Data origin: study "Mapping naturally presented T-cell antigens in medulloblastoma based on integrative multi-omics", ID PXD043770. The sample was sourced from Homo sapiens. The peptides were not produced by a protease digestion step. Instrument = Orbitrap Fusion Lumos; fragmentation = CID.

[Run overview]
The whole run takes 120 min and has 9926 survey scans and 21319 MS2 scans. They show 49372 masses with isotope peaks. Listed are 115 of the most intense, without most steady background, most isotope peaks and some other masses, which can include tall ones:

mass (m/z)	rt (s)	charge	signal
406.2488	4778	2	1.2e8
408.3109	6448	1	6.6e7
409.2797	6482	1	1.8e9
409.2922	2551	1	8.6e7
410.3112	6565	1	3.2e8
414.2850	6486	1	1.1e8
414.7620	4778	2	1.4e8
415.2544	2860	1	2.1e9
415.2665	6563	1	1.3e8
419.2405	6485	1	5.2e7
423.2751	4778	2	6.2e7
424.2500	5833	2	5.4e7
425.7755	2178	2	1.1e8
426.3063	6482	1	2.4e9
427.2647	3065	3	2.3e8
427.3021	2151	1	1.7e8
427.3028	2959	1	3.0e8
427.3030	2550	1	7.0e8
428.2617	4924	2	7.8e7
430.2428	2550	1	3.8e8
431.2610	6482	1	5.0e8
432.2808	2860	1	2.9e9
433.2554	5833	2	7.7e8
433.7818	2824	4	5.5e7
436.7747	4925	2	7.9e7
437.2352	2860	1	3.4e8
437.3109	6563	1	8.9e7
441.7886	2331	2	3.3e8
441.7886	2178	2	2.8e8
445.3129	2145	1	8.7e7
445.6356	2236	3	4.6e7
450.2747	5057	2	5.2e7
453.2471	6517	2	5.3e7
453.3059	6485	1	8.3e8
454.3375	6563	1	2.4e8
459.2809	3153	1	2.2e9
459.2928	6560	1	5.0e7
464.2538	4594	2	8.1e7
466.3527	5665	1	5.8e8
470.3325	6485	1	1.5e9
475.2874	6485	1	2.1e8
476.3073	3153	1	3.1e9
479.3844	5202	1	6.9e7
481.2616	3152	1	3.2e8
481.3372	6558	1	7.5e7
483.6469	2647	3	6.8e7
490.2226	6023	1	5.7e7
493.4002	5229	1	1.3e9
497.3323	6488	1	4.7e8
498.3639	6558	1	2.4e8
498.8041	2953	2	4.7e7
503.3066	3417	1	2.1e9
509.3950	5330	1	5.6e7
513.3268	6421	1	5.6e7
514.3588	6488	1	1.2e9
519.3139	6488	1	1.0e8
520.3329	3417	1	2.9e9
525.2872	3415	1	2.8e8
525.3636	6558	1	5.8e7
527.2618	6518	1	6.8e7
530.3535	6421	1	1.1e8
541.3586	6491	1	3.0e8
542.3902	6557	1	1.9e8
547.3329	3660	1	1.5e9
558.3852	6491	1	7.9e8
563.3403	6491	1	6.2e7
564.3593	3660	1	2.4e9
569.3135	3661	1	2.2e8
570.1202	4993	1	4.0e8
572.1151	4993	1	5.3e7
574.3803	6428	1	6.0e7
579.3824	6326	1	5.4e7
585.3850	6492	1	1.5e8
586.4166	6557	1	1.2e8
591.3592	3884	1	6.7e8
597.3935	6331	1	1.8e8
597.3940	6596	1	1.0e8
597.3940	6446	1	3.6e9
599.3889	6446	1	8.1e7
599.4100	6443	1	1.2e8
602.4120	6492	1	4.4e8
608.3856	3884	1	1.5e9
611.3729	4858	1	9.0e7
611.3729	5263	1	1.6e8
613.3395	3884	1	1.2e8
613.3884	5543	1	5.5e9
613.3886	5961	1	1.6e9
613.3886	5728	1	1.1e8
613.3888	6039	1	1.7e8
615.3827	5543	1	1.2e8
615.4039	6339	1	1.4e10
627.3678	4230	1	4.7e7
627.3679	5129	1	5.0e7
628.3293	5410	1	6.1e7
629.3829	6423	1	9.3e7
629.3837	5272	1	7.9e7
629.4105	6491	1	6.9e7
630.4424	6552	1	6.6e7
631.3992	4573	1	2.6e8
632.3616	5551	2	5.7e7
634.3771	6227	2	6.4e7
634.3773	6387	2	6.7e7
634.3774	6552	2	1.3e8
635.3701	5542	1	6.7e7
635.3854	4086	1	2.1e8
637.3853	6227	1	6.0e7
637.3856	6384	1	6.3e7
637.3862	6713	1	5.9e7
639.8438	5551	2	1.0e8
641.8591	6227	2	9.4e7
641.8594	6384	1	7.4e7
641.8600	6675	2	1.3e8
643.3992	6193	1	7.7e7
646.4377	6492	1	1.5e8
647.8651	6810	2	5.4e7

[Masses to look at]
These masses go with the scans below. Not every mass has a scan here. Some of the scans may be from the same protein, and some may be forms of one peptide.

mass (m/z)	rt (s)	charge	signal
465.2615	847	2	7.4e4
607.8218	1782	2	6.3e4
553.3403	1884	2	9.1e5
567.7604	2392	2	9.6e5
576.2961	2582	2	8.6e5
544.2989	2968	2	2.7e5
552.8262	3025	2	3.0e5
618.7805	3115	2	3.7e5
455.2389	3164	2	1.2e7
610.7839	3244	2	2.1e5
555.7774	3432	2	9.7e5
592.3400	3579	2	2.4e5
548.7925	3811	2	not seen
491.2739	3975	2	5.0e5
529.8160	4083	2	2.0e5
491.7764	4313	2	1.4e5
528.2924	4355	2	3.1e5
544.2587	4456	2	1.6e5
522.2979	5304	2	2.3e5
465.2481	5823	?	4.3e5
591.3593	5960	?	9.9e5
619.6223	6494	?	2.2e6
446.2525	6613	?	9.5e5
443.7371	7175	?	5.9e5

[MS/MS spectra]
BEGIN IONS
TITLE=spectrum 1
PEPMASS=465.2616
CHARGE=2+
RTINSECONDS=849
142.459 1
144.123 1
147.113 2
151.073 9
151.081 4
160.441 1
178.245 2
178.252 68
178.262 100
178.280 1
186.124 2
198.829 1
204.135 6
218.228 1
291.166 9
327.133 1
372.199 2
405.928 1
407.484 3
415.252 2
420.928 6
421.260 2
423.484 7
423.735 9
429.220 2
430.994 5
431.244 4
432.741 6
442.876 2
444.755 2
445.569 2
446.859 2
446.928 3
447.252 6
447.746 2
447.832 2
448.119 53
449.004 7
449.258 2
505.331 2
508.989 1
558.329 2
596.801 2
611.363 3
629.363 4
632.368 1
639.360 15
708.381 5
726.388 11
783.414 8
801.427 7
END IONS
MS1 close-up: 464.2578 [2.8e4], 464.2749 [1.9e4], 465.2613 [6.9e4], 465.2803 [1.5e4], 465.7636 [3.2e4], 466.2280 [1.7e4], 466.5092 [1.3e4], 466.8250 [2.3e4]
Call: GSRAGPLSGK
Confidence in the match: 99%
Protein: Probable ATP-dependent RNA helicase DDX5 (DDX5, P17844)
Ions assigned:
147.113 → y(1)
204.135 → y(2)
291.166 → y(3)
558.329 → y(6)
629.363 → y(7)
372.199 → b(4)
429.220 → b(5)
639.360 → b(7)
726.388 → b(8)
783.414 → b(9)
186.124 → y(2)-H2O
708.381 → b(8)-H2O
611.363 → a(7)

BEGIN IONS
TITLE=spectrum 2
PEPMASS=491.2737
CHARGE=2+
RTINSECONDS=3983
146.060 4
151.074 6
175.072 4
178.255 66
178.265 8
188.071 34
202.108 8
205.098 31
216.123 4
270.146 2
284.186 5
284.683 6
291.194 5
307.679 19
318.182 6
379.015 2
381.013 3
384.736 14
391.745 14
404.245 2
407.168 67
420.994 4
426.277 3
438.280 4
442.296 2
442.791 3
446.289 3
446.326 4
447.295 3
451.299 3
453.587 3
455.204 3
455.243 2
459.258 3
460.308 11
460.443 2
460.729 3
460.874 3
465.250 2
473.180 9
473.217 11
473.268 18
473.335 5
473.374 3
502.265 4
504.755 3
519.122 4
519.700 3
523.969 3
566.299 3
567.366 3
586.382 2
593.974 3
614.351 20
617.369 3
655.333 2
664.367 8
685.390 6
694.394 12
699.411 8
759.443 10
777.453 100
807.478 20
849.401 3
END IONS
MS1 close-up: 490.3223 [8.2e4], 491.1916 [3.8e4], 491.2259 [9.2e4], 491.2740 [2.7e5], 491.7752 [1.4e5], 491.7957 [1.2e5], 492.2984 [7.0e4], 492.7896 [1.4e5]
Call: SSLKTFLW
Confidence in the match: 99%
Protein: SUN domain-containing protein 2 (SUN2, Q9UH99)
Ions assigned:
205.098 → y(1)
318.182 → y(2)
465.250 → y(3)
566.299 → y(4)
694.394 → y(5)
807.478 → y(6)
404.245 → y(6)²⁺
175.072 → b(2)
664.367 → b(6)
777.453 → b(7)
270.146 → b(3)-H2O
759.443 → b(7)-H2O

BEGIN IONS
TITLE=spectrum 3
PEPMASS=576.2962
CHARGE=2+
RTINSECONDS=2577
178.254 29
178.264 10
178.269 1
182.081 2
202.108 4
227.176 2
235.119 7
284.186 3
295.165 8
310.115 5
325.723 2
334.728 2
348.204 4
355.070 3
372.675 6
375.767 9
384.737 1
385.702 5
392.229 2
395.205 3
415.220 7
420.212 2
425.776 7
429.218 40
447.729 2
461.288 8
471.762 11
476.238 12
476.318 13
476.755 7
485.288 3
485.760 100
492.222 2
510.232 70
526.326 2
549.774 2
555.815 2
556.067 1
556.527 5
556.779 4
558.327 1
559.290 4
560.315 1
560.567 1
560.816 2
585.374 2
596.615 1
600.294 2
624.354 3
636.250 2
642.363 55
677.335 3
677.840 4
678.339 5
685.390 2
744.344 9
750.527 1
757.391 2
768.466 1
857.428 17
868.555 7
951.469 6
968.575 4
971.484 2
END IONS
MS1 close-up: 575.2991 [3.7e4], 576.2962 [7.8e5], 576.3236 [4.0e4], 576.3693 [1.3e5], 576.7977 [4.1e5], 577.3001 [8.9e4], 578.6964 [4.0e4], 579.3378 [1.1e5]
Call: SIGHDPHLLY
Confidence in the match: 99%
Protein: Geranylgeranyl transferase type-2 subunit beta (RABGGTB, P53611)
Ions assigned:
182.081 → y(1)
295.165 → y(2)
642.363 → y(5)
757.391 → y(6)
447.729 → y(7)²⁺
951.469 → y(8)
476.238 → y(8)²⁺
395.205 → b(4)
510.232 → b(5)
744.344 → b(7)
372.675 → b(7)²⁺
857.428 → b(8)
429.218 → b(8)²⁺
485.760 → b(9)²⁺
492.222 → b(5)-H2O
420.212 → b(8)-H2O²⁺
476.755 → b(9)-H2O²⁺
227.176 → int LL
235.119 → int PH
310.115 → int GHD
348.204 → int PHL
461.288 → int PHLL

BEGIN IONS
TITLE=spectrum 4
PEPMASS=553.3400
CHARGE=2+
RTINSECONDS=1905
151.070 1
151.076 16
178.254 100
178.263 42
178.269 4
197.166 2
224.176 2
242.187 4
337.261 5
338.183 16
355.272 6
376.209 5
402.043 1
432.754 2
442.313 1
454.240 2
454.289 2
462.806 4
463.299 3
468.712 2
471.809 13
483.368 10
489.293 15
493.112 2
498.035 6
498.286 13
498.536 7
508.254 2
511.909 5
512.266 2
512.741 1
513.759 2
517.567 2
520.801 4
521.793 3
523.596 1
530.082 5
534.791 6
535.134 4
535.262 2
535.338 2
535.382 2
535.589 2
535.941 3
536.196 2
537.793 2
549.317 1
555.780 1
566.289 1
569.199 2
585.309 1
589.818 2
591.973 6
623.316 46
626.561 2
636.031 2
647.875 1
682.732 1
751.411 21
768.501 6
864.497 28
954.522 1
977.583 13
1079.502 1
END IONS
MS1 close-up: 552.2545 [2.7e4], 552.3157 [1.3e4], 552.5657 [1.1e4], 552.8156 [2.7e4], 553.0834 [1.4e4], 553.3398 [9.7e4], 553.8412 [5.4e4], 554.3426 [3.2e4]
Call: KLLKGIDRY
Confidence in the match: 99%
Protein: Eukaryotic translation initiation factor 3 subunit K (EIF3K, Q9UBQ5)
Ions assigned:
338.183 → y(2)
566.289 → y(4)
623.316 → y(5)
751.411 → y(6)
376.209 → y(6)²⁺
864.497 → y(7)
432.754 → y(7)²⁺
977.583 → y(8)
489.293 → y(8)²⁺
242.187 → b(2)
355.272 → b(3)
483.368 → b(4)
768.501 → b(7)
462.806 → b(8)²⁺
224.176 → b(2)-H2O
337.261 → b(3)-H2O
454.289 → b(8)-NH3²⁺

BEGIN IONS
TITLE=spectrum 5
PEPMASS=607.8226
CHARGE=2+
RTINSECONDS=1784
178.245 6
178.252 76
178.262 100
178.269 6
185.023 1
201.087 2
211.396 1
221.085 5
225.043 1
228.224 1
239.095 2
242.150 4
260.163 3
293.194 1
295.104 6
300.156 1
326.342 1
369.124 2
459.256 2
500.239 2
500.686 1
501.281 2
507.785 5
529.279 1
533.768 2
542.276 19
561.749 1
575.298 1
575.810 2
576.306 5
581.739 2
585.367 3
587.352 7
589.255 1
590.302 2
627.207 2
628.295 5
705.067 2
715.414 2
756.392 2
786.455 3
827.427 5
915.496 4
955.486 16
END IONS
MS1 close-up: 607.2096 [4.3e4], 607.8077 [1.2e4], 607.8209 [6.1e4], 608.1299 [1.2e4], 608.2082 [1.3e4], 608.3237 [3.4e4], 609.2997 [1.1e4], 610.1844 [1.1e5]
Call: AEVEAQKAQQL
Confidence in the match: 99%
Protein: Targeting protein for Xklp2 (TPX2, Q9ULW0)
Ions assigned:
260.163 → y(2)
459.256 → y(4)
587.352 → y(5)
715.414 → y(6)
786.455 → y(7)
915.496 → y(8)
507.785 → y(9)²⁺
201.087 → b(2)
300.156 → b(3)
500.239 → b(5)
628.295 → b(6)
756.392 → b(7)
827.427 → b(8)
955.486 → b(9)
542.276 → b(10)²⁺
242.150 → y(2)-H2O
533.768 → b(10)-NH3²⁺

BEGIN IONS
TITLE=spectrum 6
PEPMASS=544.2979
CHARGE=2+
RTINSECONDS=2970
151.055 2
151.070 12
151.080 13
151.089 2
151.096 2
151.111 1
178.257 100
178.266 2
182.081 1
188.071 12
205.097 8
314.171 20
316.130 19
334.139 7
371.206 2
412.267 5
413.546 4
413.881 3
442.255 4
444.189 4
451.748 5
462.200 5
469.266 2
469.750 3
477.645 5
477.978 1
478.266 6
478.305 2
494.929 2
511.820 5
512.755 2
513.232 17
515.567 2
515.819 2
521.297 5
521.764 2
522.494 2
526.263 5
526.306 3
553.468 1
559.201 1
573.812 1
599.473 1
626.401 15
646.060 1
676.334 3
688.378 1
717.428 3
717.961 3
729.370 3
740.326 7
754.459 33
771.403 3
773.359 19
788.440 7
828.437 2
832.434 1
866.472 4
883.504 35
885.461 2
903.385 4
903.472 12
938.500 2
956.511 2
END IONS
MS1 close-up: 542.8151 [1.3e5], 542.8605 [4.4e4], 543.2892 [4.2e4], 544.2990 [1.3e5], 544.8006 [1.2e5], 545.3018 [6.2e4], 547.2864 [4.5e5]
Call: AIARTLQEW
Confidence in the match: 99%
Protein: COP9 signalosome complex subunit 7a (COPS7A, Q9UBW8)
Ions assigned:
205.097 → y(1)
334.139 → y(2)
462.200 → y(3)
676.334 → y(5)
832.434 → y(6)
903.472 → y(7)
412.267 → b(4)
626.401 → b(6)
754.459 → b(7)
883.504 → b(8)
442.255 → b(8)²⁺
316.130 → y(2)-H2O
444.189 → y(3)-H2O
885.461 → y(7)-H2O
866.472 → b(8)-NH3

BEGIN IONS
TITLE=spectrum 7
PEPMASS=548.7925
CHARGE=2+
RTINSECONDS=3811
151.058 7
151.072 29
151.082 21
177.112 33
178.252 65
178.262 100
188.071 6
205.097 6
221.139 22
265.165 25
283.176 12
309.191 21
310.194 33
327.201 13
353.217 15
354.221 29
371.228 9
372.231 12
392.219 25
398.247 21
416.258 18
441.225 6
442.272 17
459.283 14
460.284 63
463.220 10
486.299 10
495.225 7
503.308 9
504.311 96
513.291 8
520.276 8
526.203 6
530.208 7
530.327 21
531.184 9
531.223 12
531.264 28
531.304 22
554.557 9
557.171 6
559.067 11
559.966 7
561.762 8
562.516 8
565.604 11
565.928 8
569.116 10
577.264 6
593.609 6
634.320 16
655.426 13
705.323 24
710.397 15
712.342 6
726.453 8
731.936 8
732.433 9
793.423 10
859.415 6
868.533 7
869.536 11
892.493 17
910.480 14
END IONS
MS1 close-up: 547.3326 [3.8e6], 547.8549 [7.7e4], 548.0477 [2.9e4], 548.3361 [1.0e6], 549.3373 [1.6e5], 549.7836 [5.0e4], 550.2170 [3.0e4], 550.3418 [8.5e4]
Call: VSAEGVLHVW
Confidence in the match: 90%
Protein: Interferon gamma receptor 1 (IFNGR1, P15260)
Ions assigned:
205.097 → y(1)
441.225 → y(3)
710.397 → y(6)
910.480 → y(8)
793.423 → b(8)
892.493 → b(9)

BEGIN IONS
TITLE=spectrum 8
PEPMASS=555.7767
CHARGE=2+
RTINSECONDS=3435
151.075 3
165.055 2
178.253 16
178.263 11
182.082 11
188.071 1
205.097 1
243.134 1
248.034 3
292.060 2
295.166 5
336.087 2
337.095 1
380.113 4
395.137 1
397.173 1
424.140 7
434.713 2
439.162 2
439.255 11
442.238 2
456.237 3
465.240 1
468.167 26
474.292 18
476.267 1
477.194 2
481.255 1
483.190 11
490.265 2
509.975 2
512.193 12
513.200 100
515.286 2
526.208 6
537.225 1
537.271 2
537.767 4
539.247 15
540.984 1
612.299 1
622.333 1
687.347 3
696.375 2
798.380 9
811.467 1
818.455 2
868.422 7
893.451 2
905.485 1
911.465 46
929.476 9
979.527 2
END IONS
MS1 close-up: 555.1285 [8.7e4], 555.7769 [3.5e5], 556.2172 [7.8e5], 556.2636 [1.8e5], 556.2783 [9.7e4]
Call: EIGDKSWLY
Confidence in the match: 99%
Protein: Platelet-activating factor acetylhydrolase (PLA2G7, Q13093)
Ions assigned:
182.082 → y(1)
295.166 → y(2)
696.375 → y(5)
868.422 → y(7)
434.713 → y(7)²⁺
243.134 → b(2)
929.476 → b(8)
465.240 → b(8)²⁺
397.173 → b(4)-H2O
612.299 → b(6)-H2O
798.380 → b(7)-H2O
911.465 → b(8)-H2O
456.237 → b(8)-H2O²⁺

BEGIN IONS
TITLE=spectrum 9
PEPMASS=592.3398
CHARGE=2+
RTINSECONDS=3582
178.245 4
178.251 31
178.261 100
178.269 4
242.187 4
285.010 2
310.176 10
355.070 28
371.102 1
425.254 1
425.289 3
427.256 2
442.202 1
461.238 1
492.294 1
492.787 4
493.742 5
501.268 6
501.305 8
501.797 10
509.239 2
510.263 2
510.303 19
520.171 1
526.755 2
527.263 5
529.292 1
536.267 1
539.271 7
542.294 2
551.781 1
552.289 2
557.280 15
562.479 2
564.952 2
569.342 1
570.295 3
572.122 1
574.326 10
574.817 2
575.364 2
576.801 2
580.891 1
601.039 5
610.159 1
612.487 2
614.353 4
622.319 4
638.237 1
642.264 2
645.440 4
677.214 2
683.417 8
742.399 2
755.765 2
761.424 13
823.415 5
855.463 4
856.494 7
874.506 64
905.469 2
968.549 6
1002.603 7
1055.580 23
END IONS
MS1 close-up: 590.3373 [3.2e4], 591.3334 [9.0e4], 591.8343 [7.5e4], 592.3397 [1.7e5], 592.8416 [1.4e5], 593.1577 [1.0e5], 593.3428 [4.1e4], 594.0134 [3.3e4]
Call: KSIGDIFLKY
Confidence in the match: 99%
Protein: Protein ECT2 (ECT2, Q9H8V3)
Ions assigned:
310.176 → y(2)
683.417 → y(5)
855.463 → y(7)
968.549 → y(8)
1055.580 → y(9)
501.268 → b(5)
614.353 → b(6)
761.424 → b(7)
874.506 → b(8)
1002.603 → b(9)
856.494 → b(8)-H2O

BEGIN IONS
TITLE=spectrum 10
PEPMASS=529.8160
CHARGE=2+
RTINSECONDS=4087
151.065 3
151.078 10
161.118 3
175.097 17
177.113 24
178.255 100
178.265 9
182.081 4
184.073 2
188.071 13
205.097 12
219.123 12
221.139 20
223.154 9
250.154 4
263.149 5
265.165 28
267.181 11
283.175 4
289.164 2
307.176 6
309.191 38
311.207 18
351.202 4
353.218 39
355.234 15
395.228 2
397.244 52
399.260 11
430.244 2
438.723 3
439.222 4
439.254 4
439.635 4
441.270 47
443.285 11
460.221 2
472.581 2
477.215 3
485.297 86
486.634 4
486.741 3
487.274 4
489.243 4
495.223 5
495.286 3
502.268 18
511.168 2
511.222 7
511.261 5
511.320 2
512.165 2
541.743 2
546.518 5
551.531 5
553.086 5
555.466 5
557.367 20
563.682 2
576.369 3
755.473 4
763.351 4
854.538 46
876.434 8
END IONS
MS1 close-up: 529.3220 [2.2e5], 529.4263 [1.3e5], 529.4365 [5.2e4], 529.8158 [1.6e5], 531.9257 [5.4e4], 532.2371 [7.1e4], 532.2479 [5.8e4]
Call: KTLTLPTVW
Confidence in the match: 85%
Protein: Lipase maturation factor 2 (LMF2, Q9BU23)
Ions assigned:
205.097 → y(1)
502.268 → y(4)
557.367 → b(5)
755.473 → b(7)
854.538 → b(8)

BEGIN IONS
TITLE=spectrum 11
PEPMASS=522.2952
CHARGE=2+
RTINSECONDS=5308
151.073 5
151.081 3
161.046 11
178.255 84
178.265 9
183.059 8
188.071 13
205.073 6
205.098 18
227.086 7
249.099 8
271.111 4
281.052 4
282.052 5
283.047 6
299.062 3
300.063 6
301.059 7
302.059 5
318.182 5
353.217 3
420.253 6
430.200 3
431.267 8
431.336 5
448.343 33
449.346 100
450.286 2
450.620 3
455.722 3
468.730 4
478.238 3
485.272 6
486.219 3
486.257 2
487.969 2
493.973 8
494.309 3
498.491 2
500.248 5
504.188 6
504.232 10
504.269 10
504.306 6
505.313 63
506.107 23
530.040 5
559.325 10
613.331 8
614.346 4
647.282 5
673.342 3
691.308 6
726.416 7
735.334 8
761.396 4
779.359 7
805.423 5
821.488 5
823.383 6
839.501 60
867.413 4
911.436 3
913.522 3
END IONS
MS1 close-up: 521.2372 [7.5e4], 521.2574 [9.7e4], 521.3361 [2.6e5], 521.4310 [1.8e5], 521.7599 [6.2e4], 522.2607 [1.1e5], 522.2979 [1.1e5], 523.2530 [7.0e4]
Call: QSGIVQLLW
Confidence in the match: 90%
Protein: Angio-associated migratory cell protein (AAMP, Q13685)
Ions assigned:
205.098 → y(1)
318.182 → y(2)
431.267 → y(3)
559.325 → y(4)
485.272 → b(5)
613.331 → b(6)
726.416 → b(7)
839.501 → b(8)
821.488 → b(8)-H2O

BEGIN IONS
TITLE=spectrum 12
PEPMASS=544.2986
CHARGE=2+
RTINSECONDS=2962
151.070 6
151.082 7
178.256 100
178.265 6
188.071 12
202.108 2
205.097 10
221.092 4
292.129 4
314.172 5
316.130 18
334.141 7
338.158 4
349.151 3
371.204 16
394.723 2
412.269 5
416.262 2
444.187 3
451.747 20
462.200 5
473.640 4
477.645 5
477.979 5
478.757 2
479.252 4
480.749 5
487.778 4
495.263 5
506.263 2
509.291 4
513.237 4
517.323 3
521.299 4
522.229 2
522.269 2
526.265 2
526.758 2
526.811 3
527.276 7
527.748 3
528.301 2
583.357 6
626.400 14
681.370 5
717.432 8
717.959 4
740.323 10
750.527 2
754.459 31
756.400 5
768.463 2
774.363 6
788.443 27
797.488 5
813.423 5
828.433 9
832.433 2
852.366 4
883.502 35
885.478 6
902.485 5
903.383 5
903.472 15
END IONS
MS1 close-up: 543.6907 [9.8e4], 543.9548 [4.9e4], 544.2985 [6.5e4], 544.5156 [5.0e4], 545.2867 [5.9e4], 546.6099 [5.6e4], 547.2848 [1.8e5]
The same precursor as scan 6 and at about the same time. The peaks in common include scan 6's b(6), b(7), b(8), y(1), y(2), y(3), y(6) and y(7).
Call: AIARTLQEW
Confidence in the match: 99%
Protein: COP9 signalosome complex subunit 7a (COPS7A, Q9UBW8)
Ions assigned:
205.097 → y(1)
334.141 → y(2)
462.200 → y(3)
832.433 → y(6)
903.472 → y(7)
412.269 → b(4)
626.400 → b(6)
754.459 → b(7)
883.502 → b(8)
316.130 → y(2)-H2O
444.187 → y(3)-H2O

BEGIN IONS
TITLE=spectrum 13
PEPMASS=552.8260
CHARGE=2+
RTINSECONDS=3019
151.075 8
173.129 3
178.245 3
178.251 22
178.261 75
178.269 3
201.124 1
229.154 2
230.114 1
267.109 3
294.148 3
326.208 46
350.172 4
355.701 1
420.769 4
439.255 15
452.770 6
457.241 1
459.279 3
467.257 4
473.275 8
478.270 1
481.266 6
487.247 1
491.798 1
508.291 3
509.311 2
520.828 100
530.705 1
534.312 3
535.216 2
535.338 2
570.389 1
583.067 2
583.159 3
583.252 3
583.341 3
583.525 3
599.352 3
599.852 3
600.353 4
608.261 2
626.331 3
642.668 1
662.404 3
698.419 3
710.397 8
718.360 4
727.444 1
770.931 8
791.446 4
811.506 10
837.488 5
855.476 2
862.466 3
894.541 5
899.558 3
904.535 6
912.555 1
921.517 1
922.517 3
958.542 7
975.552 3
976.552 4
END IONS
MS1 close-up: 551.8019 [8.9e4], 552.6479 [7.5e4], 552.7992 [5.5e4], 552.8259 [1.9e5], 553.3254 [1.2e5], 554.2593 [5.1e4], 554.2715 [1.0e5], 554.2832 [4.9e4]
Call: SLLERVLM(+15.99)K
Confidence in the match: 90%
Protein: Calcium-dependent secretion activator 2 (CADPS2, Q86UW7) (or a close relative)
Ions assigned:
294.148 → y(2)
662.404 → y(5)
791.446 → y(6)
904.535 → y(7)
452.770 → y(7)²⁺
509.311 → y(8)²⁺
201.124 → b(2)
599.352 → b(5)
698.419 → b(6)
811.506 → b(7)
958.542 → b(8)
727.444 → y(6)-CH4SO
420.769 → y(7)-CH4SO²⁺
894.541 → b(8)-CH4SO
173.129 → a(2)
520.828 → precursor-CH4SO²⁺

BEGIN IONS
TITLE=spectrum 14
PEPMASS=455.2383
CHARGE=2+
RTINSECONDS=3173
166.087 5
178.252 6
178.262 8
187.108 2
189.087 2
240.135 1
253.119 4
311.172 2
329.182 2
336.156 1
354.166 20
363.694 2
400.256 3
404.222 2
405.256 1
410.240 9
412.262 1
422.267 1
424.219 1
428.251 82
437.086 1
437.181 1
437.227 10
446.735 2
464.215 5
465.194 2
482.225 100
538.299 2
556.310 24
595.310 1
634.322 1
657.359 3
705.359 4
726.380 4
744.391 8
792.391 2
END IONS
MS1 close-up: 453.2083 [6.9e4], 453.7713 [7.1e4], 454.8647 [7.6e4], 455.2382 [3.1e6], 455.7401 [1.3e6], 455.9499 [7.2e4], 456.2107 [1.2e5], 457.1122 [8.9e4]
Call: VSAGIQTSF
Confidence in the match: 99%
Protein: Probable ATP-dependent RNA helicase DDX5 (DDX5, P17844)
Ions assigned:
166.087 → y(1)
253.119 → y(2)
354.166 → y(3)
482.225 → y(4)
595.310 → y(5)
187.108 → b(2)
428.251 → b(5)
556.310 → b(6)
657.359 → b(7)
744.391 → b(8)
336.156 → y(3)-H2O
464.215 → y(4)-H2O
465.194 → y(4)-NH3
634.322 → y(6)-H2O
705.359 → y(7)-H2O
792.391 → y(8)-H2O
240.135 → b(3)-H2O
410.240 → b(5)-H2O
538.299 → b(6)-H2O
726.380 → b(8)-H2O
400.256 → a(5)
189.087 → int TS
329.182 → int SAGI

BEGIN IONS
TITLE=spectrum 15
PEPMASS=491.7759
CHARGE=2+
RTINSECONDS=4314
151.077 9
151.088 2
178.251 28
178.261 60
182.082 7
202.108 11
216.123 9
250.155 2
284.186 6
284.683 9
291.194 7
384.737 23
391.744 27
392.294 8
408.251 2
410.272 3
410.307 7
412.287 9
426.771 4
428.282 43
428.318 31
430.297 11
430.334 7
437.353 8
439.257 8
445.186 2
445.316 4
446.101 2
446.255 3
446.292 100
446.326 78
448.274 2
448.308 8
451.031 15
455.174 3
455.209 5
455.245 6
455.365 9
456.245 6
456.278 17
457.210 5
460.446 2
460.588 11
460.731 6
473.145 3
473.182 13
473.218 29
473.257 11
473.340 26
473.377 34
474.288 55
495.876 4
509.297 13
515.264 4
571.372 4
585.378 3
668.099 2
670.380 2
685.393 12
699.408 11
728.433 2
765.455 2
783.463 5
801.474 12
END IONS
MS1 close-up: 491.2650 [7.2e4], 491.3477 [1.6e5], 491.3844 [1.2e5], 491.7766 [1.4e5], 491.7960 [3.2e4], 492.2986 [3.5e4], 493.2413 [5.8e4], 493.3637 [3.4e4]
Call: no peptide assigned

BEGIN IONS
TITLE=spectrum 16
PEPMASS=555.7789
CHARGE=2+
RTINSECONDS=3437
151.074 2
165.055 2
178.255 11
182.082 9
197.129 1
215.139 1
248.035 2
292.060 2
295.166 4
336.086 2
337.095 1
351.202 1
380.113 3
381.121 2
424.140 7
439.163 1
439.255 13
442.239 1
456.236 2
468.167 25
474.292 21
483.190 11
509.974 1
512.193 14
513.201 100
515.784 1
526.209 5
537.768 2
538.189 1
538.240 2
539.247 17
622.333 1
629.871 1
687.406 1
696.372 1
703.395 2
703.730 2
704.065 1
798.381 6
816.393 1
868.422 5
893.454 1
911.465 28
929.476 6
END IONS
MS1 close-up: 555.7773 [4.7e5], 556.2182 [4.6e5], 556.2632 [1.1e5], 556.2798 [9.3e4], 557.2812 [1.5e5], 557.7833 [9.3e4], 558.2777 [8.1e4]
Same precursor as scan 8 and at about the same time. Shared peaks include that scan's b(8), y(1), y(2), y(5) and y(7).
Call: EIGDKSWLY
Confidence in the match: 98%
Protein: Platelet-activating factor acetylhydrolase (PLA2G7, Q13093)
Ions assigned:
182.082 → y(1)
295.166 → y(2)
696.372 → y(5)
868.422 → y(7)
816.393 → b(7)
929.476 → b(8)
798.381 → b(7)-H2O
911.465 → b(8)-H2O
456.236 → b(8)-H2O²⁺
215.139 → a(2)

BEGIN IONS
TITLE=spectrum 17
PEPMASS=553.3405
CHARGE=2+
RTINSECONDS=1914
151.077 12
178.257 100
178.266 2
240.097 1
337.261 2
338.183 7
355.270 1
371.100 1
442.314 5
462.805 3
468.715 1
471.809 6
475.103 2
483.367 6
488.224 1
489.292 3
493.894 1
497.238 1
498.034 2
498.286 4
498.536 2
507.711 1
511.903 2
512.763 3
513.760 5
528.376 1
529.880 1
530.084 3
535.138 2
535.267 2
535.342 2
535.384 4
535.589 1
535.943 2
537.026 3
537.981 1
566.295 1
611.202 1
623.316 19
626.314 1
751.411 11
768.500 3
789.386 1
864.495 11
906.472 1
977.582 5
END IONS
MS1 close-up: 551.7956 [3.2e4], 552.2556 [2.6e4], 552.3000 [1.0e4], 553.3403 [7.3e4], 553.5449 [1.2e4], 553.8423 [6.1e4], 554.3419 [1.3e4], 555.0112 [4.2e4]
The same precursor as scan 4 and at about the same time. Shared peaks include that scan's b(8)²⁺, y(2), y(4), y(5), y(6), y(7), y(8) and y(8)²⁺.
Call: KLLKGIDRY
Confidence in the match: 99%
Protein: Eukaryotic translation initiation factor 3 subunit K (EIF3K, Q9UBQ5)
Ions assigned:
338.183 → y(2)
566.295 → y(4)
623.316 → y(5)
751.411 → y(6)
864.495 → y(7)
977.582 → y(8)
489.292 → y(8)²⁺
355.270 → b(3)
483.367 → b(4)
768.500 → b(7)
462.805 → b(8)²⁺
337.261 → b(3)-H2O

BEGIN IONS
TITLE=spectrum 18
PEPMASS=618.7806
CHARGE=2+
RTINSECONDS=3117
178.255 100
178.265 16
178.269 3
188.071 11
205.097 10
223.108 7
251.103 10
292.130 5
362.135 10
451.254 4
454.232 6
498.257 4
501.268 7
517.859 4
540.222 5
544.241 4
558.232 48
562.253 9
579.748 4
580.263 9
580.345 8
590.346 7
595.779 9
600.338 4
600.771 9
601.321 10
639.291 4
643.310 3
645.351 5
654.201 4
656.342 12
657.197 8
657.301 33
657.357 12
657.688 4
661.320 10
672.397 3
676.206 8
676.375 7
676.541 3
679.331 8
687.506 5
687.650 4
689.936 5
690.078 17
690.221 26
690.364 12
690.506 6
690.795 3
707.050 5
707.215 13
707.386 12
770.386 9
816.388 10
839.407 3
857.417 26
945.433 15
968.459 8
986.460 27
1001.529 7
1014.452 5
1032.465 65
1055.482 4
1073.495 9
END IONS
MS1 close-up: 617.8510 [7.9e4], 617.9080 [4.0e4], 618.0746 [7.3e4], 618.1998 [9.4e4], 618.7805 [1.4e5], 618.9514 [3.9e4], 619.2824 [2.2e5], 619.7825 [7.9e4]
Call: YSESLVHESW
Confidence in the match: 99%
Protein: SUN domain-containing protein 2 (SUN2, Q9UH99)
Ions assigned:
205.097 → y(1)
292.130 → y(2)
558.232 → y(4)
657.301 → y(5)
770.386 → y(6)
857.417 → y(7)
986.460 → y(8)
1073.495 → y(9)
251.103 → b(2)
580.263 → b(5)
679.331 → b(6)
816.388 → b(7)
945.433 → b(8)
1032.465 → b(9)
540.222 → y(4)-H2O
639.291 → y(5)-H2O
839.407 → y(7)-H2O
1055.482 → y(9)-H2O
362.135 → b(3)-H2O
562.253 → b(5)-H2O
661.320 → b(6)-H2O
1014.452 → b(9)-H2O
223.108 → a(2)

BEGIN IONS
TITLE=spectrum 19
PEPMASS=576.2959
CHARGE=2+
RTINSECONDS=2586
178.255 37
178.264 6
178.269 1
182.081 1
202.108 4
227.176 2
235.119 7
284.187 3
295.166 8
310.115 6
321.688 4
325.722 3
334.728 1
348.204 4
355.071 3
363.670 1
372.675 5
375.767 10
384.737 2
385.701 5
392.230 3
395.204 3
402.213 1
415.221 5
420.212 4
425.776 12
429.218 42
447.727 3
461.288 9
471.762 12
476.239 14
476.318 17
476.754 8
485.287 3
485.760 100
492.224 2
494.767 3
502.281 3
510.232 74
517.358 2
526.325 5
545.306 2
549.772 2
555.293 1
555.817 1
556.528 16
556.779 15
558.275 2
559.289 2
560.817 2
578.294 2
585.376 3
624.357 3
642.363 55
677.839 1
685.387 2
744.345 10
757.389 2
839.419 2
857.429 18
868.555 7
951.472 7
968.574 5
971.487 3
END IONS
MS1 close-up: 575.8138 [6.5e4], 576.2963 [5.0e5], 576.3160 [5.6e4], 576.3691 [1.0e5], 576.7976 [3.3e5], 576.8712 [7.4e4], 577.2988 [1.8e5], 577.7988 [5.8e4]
Same precursor as scan 3 and at about the same time. Shared peaks include scan 3's b(9)²⁺, y(1), y(2), y(5), y(6), y(7)²⁺, y(8) and y(8)²⁺.
Call: SIGHDPHLLY
Confidence in the match: 99%
Protein: Geranylgeranyl transferase type-2 subunit beta (RABGGTB, P53611)
Ions assigned:
182.081 → y(1)
295.166 → y(2)
545.306 → y(4)
642.363 → y(5)
321.688 → y(5)²⁺
757.389 → y(6)
447.727 → y(7)²⁺
951.472 → y(8)
476.239 → y(8)²⁺
395.204 → b(4)
510.232 → b(5)
744.345 → b(7)
372.675 → b(7)²⁺
857.429 → b(8)
429.218 → b(8)²⁺
485.760 → b(9)²⁺
492.224 → b(5)-H2O
363.670 → b(7)-H2O²⁺
839.419 → b(8)-H2O
420.212 → b(8)-H2O²⁺
476.754 → b(9)-H2O²⁺
227.176 → int LL
235.119 → int PH
310.115 → int GHD
348.204 → int PHL
461.288 → int PHLL

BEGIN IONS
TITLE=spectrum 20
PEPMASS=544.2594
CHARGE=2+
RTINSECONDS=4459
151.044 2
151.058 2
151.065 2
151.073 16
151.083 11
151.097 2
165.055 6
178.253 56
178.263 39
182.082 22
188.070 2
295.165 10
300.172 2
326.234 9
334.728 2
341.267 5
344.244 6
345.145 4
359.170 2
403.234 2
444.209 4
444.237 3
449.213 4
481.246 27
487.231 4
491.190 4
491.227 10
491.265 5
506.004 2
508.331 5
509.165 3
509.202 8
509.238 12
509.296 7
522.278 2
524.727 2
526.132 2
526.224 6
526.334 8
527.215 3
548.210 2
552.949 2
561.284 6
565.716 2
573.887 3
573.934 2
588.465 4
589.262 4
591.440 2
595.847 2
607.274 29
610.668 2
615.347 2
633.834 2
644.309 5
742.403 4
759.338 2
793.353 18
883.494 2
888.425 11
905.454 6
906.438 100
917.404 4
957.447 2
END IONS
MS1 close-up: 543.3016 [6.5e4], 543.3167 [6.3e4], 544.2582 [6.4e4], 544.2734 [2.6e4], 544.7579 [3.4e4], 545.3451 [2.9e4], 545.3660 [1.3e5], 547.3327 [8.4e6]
Call: AVGTDYWLY
Confidence in the match: 99%
Protein: Voltage-dependent calcium channel gamma-2 subunit (CACNG2, Q9Y698) (or a close relative)
Ions assigned:
182.082 → y(1)
295.165 → y(2)
481.246 → y(3)
644.309 → y(4)
759.338 → y(5)
917.404 → y(7)
444.209 → b(5)
607.274 → b(6)
793.353 → b(7)
906.438 → b(8)
589.262 → b(6)-H2O
888.425 → b(8)-H2O
300.172 → int WL

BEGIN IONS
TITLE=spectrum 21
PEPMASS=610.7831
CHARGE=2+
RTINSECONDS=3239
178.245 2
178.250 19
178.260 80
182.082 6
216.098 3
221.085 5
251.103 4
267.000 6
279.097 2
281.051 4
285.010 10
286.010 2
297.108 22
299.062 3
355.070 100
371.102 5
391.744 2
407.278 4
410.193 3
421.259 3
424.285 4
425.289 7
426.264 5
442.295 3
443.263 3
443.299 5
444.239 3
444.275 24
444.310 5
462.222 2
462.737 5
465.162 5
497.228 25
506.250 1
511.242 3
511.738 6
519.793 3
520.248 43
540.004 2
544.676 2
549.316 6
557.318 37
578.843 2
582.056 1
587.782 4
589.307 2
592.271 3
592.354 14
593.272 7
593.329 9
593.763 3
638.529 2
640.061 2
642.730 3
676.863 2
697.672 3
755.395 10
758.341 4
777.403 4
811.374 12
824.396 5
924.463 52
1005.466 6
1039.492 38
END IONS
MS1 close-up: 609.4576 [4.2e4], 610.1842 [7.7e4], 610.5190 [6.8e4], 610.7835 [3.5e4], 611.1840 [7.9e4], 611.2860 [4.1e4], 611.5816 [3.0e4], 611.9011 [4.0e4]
Call: SQFREYLDY
Confidence in the match: 99%
Protein: Nucleolar complex protein 4 homolog (NOC4L, Q9BVI4)
Ions assigned:
182.082 → y(1)
297.108 → y(2)
410.193 → y(3)
1005.466 → y(7)
216.098 → b(2)
811.374 → b(6)
924.463 → b(7)
462.737 → b(7)²⁺
1039.492 → b(8)
520.248 → b(8)²⁺
279.097 → y(2)-H2O
511.242 → b(8)-H2O²⁺
511.738 → b(8)-NH3²⁺

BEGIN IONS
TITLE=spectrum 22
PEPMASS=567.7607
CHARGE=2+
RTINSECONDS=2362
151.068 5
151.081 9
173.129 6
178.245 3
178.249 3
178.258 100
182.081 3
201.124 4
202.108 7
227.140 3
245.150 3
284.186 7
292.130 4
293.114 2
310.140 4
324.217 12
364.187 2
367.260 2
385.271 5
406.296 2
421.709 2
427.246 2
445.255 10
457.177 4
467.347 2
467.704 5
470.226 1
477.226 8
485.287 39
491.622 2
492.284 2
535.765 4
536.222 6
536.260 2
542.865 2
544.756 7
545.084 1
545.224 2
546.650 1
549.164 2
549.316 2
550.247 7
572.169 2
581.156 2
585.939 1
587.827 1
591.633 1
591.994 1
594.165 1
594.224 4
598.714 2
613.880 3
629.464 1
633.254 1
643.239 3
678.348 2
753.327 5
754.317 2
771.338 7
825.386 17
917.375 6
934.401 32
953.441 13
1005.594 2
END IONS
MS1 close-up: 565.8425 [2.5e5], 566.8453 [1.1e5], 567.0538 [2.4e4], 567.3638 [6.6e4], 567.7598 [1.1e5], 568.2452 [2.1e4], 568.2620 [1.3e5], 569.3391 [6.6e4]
Call: SLYKDAM(+15.99)QY
Confidence in the match: 99%
Protein: Clathrin heavy chain 1 (CLTC, Q00610)
Ions assigned:
182.081 → y(1)
310.140 → y(2)
457.177 → y(3)
643.239 → y(5)
771.338 → y(6)
934.401 → y(7)
467.704 → y(7)²⁺
201.124 → b(2)
364.187 → b(3)
492.284 → b(4)
678.348 → b(6)
825.386 → b(7)
953.441 → b(8)
477.226 → b(8)²⁺
292.130 → y(2)-H2O
293.114 → y(2)-NH3
753.327 → y(6)-H2O
754.317 → y(6)-NH3
917.375 → y(7)-NH3
173.129 → a(2)
535.765 → precursor-CH4SO²⁺

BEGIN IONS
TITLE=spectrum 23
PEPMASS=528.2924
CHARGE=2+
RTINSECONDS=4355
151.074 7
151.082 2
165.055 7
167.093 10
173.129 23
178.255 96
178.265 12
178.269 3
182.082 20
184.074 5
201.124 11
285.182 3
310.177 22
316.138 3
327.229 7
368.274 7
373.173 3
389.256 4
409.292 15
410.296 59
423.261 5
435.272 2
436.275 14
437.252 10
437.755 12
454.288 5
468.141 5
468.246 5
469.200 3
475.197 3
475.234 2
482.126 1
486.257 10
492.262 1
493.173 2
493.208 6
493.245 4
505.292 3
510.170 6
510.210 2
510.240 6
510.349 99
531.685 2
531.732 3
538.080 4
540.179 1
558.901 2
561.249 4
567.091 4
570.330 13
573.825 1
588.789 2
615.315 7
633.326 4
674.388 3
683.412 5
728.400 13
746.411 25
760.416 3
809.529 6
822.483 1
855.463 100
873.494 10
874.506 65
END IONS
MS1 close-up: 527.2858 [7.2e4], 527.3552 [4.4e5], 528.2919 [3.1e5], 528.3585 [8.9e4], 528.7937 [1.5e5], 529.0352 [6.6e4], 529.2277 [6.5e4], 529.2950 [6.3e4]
Against scan 9, this peptide measures about 128.09 Da lighter. Recurring here: scan 9's y(2), y(5) and y(7). Shifted by that mass: that scan's b(5) to 373.173 (b(4) here), b(6) to 486.257 (b(5) here), b(7) to 633.326 (b(6) here), b(8) to 746.411 (b(7) here), b(9) to 874.506 (b(8) here).
Call: SIGDIFLKY
Confidence in the match: 99%
Protein: Protein ECT2 (ECT2, Q9H8V3)
Ions assigned:
182.082 → y(1)
310.177 → y(2)
423.261 → y(3)
570.330 → y(4)
683.412 → y(5)
855.463 → y(7)
201.124 → b(2)
373.173 → b(4)
486.257 → b(5)
633.326 → b(6)
746.411 → b(7)
874.506 → b(8)
437.755 → b(8)²⁺
468.246 → b(5)-H2O
615.315 → b(6)-H2O
728.400 → b(7)-H2O
173.129 → a(2)
389.256 → int FLK

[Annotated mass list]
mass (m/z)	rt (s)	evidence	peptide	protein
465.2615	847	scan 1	GSRAGPLSGK	DDX5
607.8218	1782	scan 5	AEVEAQKAQQL	TPX2
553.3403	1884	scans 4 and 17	KLLKGIDRY	EIF3K
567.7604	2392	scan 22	SLYKDAM(+15.99)QY	CLTC
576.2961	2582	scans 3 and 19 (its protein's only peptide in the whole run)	SIGHDPHLLY	RABGGTB (rests on one peptide)
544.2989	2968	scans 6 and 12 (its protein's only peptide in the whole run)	AIARTLQEW	COPS7A (rests on one peptide)
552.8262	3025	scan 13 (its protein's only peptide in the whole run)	SLLERVLM(+15.99)K	CADPS2 (or a close relative) (rests on one peptide)
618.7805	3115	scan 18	YSESLVHESW	SUN2
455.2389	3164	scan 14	VSAGIQTSF	DDX5
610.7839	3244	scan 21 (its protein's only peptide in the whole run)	SQFREYLDY	NOC4L (rests on one peptide)
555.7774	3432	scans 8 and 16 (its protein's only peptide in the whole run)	EIGDKSWLY	PLA2G7 (rests on one peptide)
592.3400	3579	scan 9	KSIGDIFLKY	ECT2
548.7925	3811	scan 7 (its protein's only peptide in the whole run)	VSAEGVLHVW	IFNGR1 (rests on one peptide)
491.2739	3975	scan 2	SSLKTFLW	SUN2
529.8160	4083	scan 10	KTLTLPTVW	LMF2
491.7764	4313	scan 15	unknown	-
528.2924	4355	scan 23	SIGDIFLKY	ECT2
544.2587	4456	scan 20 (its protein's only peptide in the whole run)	AVGTDYWLY	CACNG2 (or a close relative) (rests on one peptide)
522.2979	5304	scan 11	QSGIVQLLW	AAMP
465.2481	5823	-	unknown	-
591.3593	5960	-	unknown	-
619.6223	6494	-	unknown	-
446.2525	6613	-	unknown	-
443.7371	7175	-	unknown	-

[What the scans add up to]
- Scans 1 and 14: 2 peptides of Probable ATP-dependent RNA helicase DDX5 (DDX5, P17844). These scans cover residues 23-32 and 550-558 of its 614 residues.
- Scans 2 and 18: 2 peptides of SUN domain-containing protein 2 (SUN2, Q9UH99). These scans cover residues 70-79 and 208-215 of its 717 residues.
- Scans 9 and 23: 2 peptides of Protein ECT2 (ECT2, Q9H8V3). These scans cover residues 530-539 of its 914 residues.